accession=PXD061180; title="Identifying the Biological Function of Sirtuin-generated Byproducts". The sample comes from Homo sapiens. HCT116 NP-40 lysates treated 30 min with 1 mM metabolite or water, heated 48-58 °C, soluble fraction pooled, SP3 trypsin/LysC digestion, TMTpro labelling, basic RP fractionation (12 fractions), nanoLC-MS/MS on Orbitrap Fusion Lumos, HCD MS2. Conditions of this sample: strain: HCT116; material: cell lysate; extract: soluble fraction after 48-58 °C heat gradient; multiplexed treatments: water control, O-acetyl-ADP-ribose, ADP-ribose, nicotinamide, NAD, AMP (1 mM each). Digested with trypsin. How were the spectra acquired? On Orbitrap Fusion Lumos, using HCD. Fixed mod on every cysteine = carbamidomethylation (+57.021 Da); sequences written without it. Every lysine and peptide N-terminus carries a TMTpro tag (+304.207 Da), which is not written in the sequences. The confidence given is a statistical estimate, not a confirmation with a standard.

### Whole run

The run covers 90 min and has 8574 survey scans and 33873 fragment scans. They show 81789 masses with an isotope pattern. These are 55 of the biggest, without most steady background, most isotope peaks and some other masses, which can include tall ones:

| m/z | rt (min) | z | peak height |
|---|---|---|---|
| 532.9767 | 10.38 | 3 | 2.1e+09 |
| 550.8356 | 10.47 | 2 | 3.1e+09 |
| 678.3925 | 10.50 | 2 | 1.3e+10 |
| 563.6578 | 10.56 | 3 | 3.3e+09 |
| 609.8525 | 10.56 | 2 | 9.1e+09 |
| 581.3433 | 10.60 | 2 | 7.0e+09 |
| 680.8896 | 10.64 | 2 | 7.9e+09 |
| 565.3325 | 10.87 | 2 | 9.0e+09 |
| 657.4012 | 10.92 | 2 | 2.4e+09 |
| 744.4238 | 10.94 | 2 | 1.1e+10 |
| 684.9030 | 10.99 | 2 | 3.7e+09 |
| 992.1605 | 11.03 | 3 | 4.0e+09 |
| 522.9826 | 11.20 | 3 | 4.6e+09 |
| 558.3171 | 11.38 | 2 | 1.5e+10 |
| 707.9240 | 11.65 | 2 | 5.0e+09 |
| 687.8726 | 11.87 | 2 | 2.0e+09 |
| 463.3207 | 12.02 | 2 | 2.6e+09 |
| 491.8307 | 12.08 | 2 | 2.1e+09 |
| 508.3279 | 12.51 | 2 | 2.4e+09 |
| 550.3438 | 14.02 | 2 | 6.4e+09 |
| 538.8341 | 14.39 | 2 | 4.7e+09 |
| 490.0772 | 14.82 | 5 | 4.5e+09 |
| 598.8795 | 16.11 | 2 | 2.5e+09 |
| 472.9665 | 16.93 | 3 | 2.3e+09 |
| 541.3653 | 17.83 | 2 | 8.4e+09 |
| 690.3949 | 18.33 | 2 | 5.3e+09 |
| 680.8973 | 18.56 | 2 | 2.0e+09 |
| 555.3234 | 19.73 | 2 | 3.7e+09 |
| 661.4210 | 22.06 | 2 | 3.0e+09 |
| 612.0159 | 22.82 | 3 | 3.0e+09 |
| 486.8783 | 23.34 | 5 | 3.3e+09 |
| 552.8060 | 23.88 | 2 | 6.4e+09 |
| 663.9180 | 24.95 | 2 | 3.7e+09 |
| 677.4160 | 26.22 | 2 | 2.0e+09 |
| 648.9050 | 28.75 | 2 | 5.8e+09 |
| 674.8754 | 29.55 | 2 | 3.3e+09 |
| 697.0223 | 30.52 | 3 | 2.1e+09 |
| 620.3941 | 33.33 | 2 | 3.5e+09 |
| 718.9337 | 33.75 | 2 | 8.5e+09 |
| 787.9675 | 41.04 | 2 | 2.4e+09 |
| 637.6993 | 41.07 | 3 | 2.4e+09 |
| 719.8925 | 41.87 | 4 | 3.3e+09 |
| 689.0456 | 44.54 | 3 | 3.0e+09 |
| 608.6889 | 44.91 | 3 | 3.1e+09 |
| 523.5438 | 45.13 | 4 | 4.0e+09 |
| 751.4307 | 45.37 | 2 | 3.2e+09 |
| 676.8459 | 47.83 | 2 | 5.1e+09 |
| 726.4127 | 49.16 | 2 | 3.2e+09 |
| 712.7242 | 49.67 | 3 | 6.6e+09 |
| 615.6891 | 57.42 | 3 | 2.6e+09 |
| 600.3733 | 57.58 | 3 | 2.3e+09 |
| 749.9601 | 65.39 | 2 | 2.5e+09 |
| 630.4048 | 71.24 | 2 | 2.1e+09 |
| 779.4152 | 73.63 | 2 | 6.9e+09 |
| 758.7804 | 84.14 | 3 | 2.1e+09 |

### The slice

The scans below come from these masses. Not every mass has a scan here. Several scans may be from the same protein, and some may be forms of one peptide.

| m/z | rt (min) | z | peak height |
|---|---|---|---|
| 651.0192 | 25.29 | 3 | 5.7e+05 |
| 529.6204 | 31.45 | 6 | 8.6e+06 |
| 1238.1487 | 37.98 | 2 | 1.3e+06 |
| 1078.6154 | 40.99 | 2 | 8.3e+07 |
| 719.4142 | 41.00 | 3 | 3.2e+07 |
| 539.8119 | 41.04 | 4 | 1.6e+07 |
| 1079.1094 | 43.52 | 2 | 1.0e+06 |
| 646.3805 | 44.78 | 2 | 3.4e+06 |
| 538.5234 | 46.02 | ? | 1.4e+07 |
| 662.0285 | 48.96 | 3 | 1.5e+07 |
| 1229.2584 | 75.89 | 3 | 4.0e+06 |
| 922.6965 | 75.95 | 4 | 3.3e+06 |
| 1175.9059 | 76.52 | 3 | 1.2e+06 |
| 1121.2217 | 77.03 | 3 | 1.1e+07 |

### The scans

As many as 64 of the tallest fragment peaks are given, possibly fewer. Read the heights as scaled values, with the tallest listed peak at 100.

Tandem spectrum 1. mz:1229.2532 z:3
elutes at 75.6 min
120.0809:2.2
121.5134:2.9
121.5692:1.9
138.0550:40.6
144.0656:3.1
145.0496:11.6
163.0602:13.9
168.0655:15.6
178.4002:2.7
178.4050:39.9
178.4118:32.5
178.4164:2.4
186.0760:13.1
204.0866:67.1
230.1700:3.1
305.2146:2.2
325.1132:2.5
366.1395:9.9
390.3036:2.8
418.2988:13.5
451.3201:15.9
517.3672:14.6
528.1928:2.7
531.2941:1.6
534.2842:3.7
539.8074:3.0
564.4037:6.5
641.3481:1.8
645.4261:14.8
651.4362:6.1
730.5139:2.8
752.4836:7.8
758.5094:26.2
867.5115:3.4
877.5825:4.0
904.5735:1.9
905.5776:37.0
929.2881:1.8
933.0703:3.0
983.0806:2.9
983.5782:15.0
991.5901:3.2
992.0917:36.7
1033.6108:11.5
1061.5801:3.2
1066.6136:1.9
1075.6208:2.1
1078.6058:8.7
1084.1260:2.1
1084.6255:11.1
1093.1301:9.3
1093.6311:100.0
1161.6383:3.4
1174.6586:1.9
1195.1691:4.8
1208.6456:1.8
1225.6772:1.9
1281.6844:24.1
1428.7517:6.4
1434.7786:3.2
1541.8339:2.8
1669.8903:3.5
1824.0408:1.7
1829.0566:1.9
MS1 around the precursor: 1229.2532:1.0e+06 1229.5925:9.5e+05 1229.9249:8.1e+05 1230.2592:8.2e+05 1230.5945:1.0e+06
Leading candidate: LVQLFPN[Glycan:HexNAc2Hex8]DTSLK
Match confidence: 90%
Not ruled out: nothing close
Source protein: Aspartyl/asparaginyl beta-hydroxylase (ASPH, Q12797)
Fragment ions:
y1: 451.3201
y2: 564.4037
y3: 651.4362
y4: 752.4836
y5: 867.5115
y7: 1078.6058
y7 2+: 539.8074
y8: 1225.6772
b1: 418.2988
b2: 517.3672
b3: 645.4261
b4: 758.5094
b5: 905.5776
y7-NH3: 1061.5801
y7-NH3 2+: 531.2941
y8-NH3: 1208.6456
a1: 390.3036
a4: 730.5139
a5: 877.5825
HexNAc fragment oxonium: 138.0550
HexNAc fragment oxonium: 144.0656
HexNAc-2H2O oxonium: 168.0655
HexNAc-H2O oxonium: 186.0760
HexNAc oxonium: 204.0866
HexHexNAc oxonium: 366.1395
Hex2HexNAc oxonium: 528.1928
Y0 2+: 992.0917
Y1 2+: 1093.6311
Y2 2+: 1195.1691
imm F: 120.0809
intact tag: 305.2146

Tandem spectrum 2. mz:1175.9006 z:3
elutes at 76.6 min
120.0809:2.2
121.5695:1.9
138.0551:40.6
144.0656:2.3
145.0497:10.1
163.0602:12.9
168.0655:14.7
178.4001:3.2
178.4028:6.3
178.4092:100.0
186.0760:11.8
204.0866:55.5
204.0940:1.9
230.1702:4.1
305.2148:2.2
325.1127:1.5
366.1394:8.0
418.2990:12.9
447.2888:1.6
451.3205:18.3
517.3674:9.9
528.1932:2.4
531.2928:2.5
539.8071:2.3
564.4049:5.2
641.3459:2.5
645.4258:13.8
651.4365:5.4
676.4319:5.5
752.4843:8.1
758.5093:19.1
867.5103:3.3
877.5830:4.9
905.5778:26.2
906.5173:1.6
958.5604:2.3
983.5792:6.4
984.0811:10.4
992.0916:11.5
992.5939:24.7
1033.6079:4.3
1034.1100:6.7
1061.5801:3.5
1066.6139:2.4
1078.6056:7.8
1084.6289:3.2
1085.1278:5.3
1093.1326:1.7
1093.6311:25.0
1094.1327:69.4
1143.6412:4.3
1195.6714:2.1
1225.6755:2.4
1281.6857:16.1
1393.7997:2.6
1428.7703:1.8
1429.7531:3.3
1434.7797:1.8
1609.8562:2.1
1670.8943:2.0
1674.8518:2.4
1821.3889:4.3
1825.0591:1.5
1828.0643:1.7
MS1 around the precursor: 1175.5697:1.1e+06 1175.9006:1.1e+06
Leading candidate: LVQLFPNDTSLK plus an N-glycan near 1541 Da; its composition is open, taking the precursor as the M+2 isotope peak
Match confidence: 90%
Not ruled out: nothing close
Source protein: Aspartyl/asparaginyl beta-hydroxylase (ASPH, Q12797)
Fragment ions:
y1: 451.3205
y2: 564.4049
y3: 651.4365
y4: 752.4843
y5: 867.5103
y7: 1078.6056
y7 2+: 539.8071
y8: 1225.6755
b1: 418.2990
b2: 517.3674
b3: 645.4258
b4: 758.5093
b5: 905.5778
y7-NH3: 1061.5801
y7-NH3 2+: 531.2928
a5: 877.5830
HexNAc fragment oxonium: 138.0551
HexNAc fragment oxonium: 144.0656
HexNAc-2H2O oxonium: 168.0655
HexNAc-H2O oxonium: 186.0760
HexNAc oxonium: 204.0866
HexHexNAc oxonium: 366.1394
Hex2HexNAc oxonium: 528.1932
Y0 2+: 992.0916
Y1 2+: 1093.6311
imm F: 120.0809
intact tag: 305.2148
Y0 2+ isotope: 992.5939

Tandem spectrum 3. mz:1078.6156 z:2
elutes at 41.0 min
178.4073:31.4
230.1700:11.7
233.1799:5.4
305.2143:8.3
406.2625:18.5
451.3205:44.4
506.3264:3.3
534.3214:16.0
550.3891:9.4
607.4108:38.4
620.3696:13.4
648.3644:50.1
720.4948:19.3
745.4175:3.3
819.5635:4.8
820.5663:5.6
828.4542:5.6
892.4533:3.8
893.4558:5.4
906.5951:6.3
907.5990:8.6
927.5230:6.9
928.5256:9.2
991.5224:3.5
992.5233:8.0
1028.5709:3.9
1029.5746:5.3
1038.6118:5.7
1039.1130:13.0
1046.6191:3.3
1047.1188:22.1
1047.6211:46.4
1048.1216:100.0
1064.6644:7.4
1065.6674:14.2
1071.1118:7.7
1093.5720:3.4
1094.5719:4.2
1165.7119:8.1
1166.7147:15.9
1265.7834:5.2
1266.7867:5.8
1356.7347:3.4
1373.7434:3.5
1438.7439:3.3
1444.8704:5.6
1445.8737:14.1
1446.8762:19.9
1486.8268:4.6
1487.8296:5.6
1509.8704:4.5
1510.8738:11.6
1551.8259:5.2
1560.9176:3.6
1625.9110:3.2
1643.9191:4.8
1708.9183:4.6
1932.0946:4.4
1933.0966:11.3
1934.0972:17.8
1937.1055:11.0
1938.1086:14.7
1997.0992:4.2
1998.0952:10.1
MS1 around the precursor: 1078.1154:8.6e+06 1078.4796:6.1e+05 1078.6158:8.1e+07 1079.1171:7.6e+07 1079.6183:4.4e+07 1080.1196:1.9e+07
Leading candidate: TQNPM[Oxidation]VTGTSVLGVK
Match confidence: 99%
Not ruled out: nothing close
Source protein: Proteasome subunit beta type-4 (PSMB4, P28070)
Fragment ions:
y1: 451.3205
y2: 550.3891
y3: 607.4108
y4: 720.4948
y5: 819.5635
y6: 906.5951
y8: 1064.6644
y9: 1165.7119
b1: 406.2625
b2: 534.3214
b3: 648.3644
b4: 745.4175
b5: 892.4533
b6: 991.5224
y12-CH4SO: 1444.8704
b5-CH4SO: 828.4542
b6-CH4SO: 927.5230
b7-CH4SO: 1028.5709
a2: 506.3264
a3: 620.3696
parent-CH4SO 2+: 1046.6191
intact tag: 305.2143

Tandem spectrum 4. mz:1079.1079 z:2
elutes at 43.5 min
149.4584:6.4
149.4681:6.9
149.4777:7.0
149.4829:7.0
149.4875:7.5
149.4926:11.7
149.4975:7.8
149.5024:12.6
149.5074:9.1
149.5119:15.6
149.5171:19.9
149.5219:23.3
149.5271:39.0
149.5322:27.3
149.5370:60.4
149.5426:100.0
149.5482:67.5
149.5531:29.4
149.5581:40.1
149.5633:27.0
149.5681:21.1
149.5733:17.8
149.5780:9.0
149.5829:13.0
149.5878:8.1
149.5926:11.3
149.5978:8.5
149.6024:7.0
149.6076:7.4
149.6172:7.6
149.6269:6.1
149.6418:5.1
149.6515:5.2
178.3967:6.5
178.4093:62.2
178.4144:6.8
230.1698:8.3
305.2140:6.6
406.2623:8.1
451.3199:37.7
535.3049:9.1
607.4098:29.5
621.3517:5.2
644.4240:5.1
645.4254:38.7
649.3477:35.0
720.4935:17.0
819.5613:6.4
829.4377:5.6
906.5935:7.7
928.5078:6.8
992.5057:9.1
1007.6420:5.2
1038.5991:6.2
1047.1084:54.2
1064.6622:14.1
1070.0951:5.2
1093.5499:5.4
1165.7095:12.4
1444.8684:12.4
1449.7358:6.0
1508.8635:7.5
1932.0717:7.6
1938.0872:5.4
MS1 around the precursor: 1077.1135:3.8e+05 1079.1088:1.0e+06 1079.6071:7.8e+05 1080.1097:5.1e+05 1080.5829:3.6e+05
Compared with scan 3, the neutral mass is about 0.98 Da heavier. Shared peaks include scan 3's b1, y1, y3, y4, y5, y6, y8 and y9. Moved by the same mass: that scan's b2 to 535.3049, b3 to 649.3477, b6 to 992.5057.
Leading candidate: TQ[Deamidated]NPM[Oxidation]VTGTSVLGVK
Match confidence: 90%
Not ruled out: TQN[Deamidated]PM[Oxidation]VTGTSVLGVK (5%)
Source protein: Proteasome subunit beta type-4 (PSMB4, P28070)
Fragment ions (top candidate):
y1: 451.3199
y3: 607.4098
y4: 720.4935
y5: 819.5613
y6: 906.5935
y7: 1007.6420
y8: 1064.6622
y9: 1165.7095
y12: 1508.8635
b1: 406.2623
b2: 535.3049
b3: 649.3477
b6: 992.5057
b7: 1093.5499
y12-CH4SO: 1444.8684
b5-CH4SO: 829.4377
b6-CH4SO: 928.5078
a3: 621.3517
parent-CH4SO 2+: 1047.1084
parent-H2O 2+: 1070.0951
intact tag: 305.2140

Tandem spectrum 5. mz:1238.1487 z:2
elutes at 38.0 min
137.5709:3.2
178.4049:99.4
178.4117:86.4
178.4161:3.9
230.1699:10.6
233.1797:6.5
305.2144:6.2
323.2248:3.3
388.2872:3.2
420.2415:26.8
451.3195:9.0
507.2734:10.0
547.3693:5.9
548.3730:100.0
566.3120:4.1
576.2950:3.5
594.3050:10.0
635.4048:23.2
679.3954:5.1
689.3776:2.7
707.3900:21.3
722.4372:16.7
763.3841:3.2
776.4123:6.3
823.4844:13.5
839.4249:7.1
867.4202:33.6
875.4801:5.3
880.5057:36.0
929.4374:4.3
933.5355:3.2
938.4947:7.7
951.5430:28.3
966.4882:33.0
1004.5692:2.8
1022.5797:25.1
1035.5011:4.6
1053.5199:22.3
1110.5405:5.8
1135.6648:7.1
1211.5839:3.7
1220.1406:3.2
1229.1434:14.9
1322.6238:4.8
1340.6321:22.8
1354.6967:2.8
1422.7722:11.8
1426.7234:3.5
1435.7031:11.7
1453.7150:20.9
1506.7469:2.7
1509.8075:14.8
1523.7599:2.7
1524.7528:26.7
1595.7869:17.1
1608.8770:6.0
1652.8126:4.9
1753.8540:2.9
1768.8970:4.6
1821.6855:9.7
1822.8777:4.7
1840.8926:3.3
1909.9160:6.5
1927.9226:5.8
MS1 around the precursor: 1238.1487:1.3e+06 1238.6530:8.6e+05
Leading candidate: DSSLCVSGETLAAGTSSPK
Match confidence: 99%
Not ruled out: nothing close
Source protein: TATA element modulatory factor (TMF1, P82094)
Fragment ions:
y1: 451.3195
y2: 548.3730
y3: 635.4048
y4: 722.4372
y5: 823.4844
y6: 880.5057
y7: 951.5430
y8: 1022.5797
y9: 1135.6648
y12: 1422.7722
y13: 1509.8075
y14: 1608.8770
y15: 1768.8970
b1: 420.2415
b2: 507.2734
b3: 594.3050
b4: 707.3900
b5: 867.4202
b6: 966.4882
b7: 1053.5199
b8: 1110.5405
b10: 1340.6321
b11: 1453.7150
b12: 1524.7528
b13: 1595.7869
b14: 1652.8126
b15: 1753.8540
b16: 1840.8926
b17: 1927.9226
y7-H2O: 933.5355
y8-H2O: 1004.5692
b3-H2O: 576.2950
b4-H2O: 689.3776
b7-H2O: 1035.5011
b10-H2O: 1322.6238
b11-H2O: 1435.7031
b12-H2O: 1506.7469
b16-H2O: 1822.8777
b17-H2O: 1909.9160
a3: 566.3120
a4: 679.3954
a5: 839.4249
a6: 938.4947
parent-H2O 2+: 1229.1434
intact tag: 305.2144

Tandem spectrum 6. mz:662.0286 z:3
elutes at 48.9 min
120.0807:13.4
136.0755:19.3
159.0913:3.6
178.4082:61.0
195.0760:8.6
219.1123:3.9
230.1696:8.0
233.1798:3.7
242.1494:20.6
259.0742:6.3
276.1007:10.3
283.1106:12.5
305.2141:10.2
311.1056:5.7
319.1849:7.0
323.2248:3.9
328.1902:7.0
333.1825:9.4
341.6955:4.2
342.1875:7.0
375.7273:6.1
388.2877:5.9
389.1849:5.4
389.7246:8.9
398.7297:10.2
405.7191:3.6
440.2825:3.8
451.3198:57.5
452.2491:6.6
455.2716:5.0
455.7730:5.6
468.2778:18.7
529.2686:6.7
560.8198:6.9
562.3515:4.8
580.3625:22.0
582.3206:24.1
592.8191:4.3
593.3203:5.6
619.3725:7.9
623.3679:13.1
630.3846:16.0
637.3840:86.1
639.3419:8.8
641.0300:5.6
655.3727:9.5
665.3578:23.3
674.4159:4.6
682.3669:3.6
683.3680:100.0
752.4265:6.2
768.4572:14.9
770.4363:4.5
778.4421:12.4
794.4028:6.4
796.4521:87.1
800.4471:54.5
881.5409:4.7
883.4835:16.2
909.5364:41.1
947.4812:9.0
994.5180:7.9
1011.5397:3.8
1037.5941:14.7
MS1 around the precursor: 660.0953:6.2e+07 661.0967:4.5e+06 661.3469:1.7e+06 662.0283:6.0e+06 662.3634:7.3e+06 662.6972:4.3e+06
Leading candidate: YNTILQM[Oxidation]YGEK
Match confidence: 99%
Not ruled out: nothing close
Source protein: TATA element modulatory factor (TMF1, P82094)
Fragment ions:
y1: 451.3198
y2: 580.3625
y3: 637.3840
y4: 800.4471
y5: 947.4812
b1: 468.2778
b2: 582.3206
b3: 683.3680
b4: 796.4521
b5: 909.5364
b6: 1037.5941
y2-H2O: 562.3515
y3-H2O: 619.3725
y5-CH4SO: 883.4835
y6-CH4SO: 1011.5397
y6-H2O 2+: 529.2686
b3-H2O: 665.3578
b4-H2O: 778.4421
a1: 440.2825
a3: 655.3727
a4: 768.4572
a5: 881.5409
internal-LQ: 242.1494
internal-QM[Oxidation]: 276.1007
internal-M[Oxidation]Y-CO: 283.1106
internal-M[Oxidation]Y: 311.1056
internal-LQM[Oxidation]: 389.1849
imm Y: 136.0755
intact tag: 305.2141

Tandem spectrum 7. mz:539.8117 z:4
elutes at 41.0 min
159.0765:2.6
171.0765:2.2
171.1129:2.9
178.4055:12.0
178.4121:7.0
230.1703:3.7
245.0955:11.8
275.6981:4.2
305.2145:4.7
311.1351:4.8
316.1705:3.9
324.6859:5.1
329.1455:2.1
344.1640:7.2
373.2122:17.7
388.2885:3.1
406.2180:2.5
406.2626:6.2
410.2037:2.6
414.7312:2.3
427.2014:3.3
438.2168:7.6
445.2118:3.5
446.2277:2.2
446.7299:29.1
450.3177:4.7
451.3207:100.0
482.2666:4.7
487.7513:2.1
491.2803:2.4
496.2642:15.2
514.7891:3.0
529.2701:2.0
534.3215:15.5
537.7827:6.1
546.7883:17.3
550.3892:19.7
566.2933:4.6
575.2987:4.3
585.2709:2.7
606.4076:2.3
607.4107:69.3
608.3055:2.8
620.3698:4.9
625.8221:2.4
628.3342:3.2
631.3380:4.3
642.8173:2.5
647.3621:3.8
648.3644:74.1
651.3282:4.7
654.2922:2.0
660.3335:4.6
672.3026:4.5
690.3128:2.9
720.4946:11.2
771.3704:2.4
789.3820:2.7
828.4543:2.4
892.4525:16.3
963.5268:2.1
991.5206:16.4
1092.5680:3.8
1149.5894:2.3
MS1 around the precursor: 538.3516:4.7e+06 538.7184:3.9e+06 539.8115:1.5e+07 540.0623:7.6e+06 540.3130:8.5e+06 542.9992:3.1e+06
Same neutral mass as scan 3, in a different charge state and at about the same time. Shared peaks include that scan's b2, b3, b5, b6, y1, y2, y3 and y4.
Leading candidate: TQNPM[Oxidation]VTGTSVLGVK
Match confidence: 99%
Not ruled out: nothing close
Source protein: Proteasome subunit beta type-4 (PSMB4, P28070)
Fragment ions:
y1: 451.3207
y2: 550.3892
y2 2+: 275.6981
y3: 607.4107
y4: 720.4946
b1: 406.2626
b2: 534.3215
b3: 648.3644
b5: 892.4525
b6: 991.5206
b7: 1092.5680
b8: 1149.5894
b3-NH3: 631.3380
b5-CH4SO: 828.4543
a3: 620.3698
a6: 963.5268
internal-TG: 159.0765
internal-LG: 171.1129
internal-PM[Oxidation]: 245.0955
internal-PM[Oxidation]V: 344.1640
internal-PM[Oxidation]VT: 445.2118
intact tag: 305.2145

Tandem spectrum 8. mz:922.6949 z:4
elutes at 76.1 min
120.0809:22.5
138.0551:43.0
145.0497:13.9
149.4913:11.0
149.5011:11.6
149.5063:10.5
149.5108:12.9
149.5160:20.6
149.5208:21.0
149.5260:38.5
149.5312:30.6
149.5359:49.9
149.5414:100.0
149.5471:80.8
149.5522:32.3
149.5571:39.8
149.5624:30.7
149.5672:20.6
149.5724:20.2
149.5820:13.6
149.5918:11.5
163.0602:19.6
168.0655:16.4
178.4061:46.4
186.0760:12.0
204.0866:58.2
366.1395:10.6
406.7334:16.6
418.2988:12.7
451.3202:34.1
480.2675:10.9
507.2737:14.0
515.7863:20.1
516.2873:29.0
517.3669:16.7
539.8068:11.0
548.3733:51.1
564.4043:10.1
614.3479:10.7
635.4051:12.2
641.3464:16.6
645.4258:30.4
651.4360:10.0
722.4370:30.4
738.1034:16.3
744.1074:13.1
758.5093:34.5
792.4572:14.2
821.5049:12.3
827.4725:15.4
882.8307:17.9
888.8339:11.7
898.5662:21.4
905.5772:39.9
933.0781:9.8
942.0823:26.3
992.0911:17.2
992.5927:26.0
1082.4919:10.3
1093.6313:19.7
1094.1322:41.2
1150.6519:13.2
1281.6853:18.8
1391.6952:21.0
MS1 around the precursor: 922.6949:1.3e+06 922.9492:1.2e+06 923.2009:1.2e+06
Leading candidate: LVQLFPN[Glycan:HexNAc2Hex8]DTSLK selected as M+2
Match confidence: 90%
Not ruled out: nothing close
Source protein: Aspartyl/asparaginyl beta-hydroxylase (ASPH, Q12797)
Fragment ions:
y1: 451.3202
y2: 564.4043
y3: 651.4360
y7 2+: 539.8068
b1: 418.2988
b2: 517.3669
b3: 645.4258
b4: 758.5093
b5: 905.5772
HexNAc fragment oxonium: 138.0551
HexNAc-2H2O oxonium: 168.0655
HexNAc-H2O oxonium: 186.0760
HexNAc oxonium: 204.0866
HexHexNAc oxonium: 366.1395
Y0 2+: 992.0911
Y1 2+: 1093.6313
imm F: 120.0809
Y0 2+ isotope: 992.5927
Y1 2+ isotope: 1094.1322

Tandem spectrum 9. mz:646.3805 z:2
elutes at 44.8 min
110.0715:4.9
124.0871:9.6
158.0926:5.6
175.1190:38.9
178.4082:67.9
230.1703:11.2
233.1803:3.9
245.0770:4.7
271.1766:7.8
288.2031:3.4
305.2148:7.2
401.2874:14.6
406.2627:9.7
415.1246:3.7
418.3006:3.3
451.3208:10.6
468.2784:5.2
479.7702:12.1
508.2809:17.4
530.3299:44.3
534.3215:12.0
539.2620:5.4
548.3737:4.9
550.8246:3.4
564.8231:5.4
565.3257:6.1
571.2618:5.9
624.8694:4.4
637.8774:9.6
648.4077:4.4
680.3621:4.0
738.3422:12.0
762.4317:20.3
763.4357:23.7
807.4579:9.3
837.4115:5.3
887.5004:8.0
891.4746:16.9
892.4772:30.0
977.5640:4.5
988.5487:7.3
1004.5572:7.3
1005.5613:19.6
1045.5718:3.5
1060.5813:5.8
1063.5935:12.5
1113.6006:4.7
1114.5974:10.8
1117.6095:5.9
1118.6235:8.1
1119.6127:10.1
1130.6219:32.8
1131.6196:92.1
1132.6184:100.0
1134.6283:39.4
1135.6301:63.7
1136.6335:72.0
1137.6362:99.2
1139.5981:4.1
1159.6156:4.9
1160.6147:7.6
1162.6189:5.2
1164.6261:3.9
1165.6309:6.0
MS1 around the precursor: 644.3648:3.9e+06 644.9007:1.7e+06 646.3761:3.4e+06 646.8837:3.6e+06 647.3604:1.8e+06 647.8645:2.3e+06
Leading candidate: TQIDELLR
Match confidence: 99%
Not ruled out: nothing close
Source protein: TATA element modulatory factor (TMF1, P82094)
Fragment ions:
y1: 175.1190
y2: 288.2031
y3: 401.2874
y4: 530.3299
b1: 406.2627
b2: 534.3215
b4: 762.4317
b5: 891.4746
b6: 1004.5572
y1-NH3: 158.0926
y2-NH3: 271.1766
intact tag: 305.2148

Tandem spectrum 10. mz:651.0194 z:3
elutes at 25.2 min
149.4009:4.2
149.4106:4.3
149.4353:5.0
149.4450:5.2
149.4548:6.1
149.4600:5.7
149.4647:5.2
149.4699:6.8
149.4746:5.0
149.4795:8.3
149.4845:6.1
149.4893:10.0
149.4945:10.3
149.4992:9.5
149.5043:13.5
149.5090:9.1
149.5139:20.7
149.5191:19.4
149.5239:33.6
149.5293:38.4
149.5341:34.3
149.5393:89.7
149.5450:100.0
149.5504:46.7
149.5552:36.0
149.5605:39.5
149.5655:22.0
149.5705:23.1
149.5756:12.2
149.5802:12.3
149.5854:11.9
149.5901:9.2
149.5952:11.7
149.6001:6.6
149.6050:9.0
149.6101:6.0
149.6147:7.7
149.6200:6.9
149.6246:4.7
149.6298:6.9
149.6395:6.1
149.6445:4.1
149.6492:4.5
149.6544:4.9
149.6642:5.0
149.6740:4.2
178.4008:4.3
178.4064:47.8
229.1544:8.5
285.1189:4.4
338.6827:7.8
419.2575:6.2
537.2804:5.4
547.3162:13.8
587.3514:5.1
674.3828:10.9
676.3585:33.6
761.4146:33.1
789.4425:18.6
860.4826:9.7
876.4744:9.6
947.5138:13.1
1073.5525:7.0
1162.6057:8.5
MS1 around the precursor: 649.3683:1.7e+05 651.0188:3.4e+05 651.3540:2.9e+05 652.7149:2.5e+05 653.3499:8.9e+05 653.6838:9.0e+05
Leading candidate: NQELSQSVSSTTRPL
Match confidence: 99%
Not ruled out: nothing close
Source protein: TATA element modulatory factor (TMF1, P82094)
Fragment ions:
y2: 229.1544
y5: 587.3514
y6: 674.3828
y7: 761.4146
y8: 860.4826
y9: 947.5138
y11: 1162.6057
b1: 419.2575
b2: 547.3162
b3: 676.3585
b4: 789.4425
b5: 876.4744
b7-H2O: 1073.5525

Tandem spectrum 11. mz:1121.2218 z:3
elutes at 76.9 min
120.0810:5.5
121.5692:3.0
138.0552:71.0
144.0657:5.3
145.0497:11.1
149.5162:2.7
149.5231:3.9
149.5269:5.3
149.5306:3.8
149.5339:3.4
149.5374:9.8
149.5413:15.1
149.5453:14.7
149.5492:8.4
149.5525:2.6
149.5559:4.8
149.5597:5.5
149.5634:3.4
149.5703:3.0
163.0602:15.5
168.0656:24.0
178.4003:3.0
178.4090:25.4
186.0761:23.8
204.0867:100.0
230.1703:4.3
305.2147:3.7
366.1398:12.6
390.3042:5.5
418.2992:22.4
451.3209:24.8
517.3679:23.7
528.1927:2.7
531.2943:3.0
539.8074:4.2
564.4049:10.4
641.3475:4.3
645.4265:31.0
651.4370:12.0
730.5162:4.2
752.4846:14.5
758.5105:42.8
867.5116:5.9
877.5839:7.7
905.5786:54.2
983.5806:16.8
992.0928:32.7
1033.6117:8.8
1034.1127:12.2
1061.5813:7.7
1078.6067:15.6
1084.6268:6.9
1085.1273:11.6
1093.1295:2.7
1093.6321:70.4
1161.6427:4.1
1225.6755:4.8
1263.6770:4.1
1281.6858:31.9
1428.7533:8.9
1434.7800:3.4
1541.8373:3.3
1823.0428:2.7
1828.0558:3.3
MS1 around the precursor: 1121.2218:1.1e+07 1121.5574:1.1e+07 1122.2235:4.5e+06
Leading candidate: LVQLFPN[Glycan:HexNAc2Hex6]DTSLK
Match confidence: 90%
Not ruled out: nothing close
Source protein: Aspartyl/asparaginyl beta-hydroxylase (ASPH, Q12797)
Fragment ions:
y1: 451.3209
y2: 564.4049
y3: 651.4370
y4: 752.4846
y5: 867.5116
y7: 1078.6067
y7 2+: 539.8074
y8: 1225.6755
b1: 418.2992
b2: 517.3679
b3: 645.4265
b4: 758.5105
b5: 905.5786
y7-NH3: 1061.5813
y7-NH3 2+: 531.2943
a1: 390.3042
a4: 730.5162
a5: 877.5839
HexNAc fragment oxonium: 138.0552
HexNAc fragment oxonium: 144.0657
HexNAc-2H2O oxonium: 168.0656
HexNAc-H2O oxonium: 186.0761
HexNAc oxonium: 204.0867
HexHexNAc oxonium: 366.1398
Hex2HexNAc oxonium: 528.1927
Y0 2+: 992.0928
Y1 2+: 1093.6321
imm F: 120.0810
intact tag: 305.2147

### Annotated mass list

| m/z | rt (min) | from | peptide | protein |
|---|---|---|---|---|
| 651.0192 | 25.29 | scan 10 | NQELSQSVSSTTRPL | TMF1 |
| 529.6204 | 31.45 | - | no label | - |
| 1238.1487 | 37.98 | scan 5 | DSSLCVSGETLAAGTSSPK | TMF1 |
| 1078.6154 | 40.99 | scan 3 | TQNPM[Oxidation]VTGTSVLGVK | PSMB4 |
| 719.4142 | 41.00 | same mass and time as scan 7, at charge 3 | TQNPM[Oxidation]VTGTSVLGVK | PSMB4 |
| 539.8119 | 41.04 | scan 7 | TQNPM[Oxidation]VTGTSVLGVK | PSMB4 |
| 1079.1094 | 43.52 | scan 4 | TQ[Deamidated]NPM[Oxidation]VTGTSVLGVK (site uncertain) | PSMB4 |
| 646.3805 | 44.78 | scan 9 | TQIDELLR | TMF1 |
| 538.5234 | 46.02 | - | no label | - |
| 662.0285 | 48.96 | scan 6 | YNTILQM[Oxidation]YGEK | TMF1 |
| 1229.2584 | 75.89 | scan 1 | LVQLFPN[Glycan:HexNAc2Hex8]DTSLK | ASPH |
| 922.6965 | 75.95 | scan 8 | LVQLFPN[Glycan:HexNAc2Hex8]DTSLK selected as M+2 | ASPH |
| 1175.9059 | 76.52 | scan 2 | LVQLFPNDTSLK with an N-glycan of about 1541 Da, composition not settled, taking the precursor as the M+2 isotope peak | ASPH |
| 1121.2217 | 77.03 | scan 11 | LVQLFPN[Glycan:HexNAc2Hex6]DTSLK | ASPH |

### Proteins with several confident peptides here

- Scans 5, 6, 9 and 10: 4 peptides of TATA element modulatory factor (TMF1, P82094). These scans cover residues 154-172, 757-771, 1052-1062 and 1082-1089 of its 1093 residues.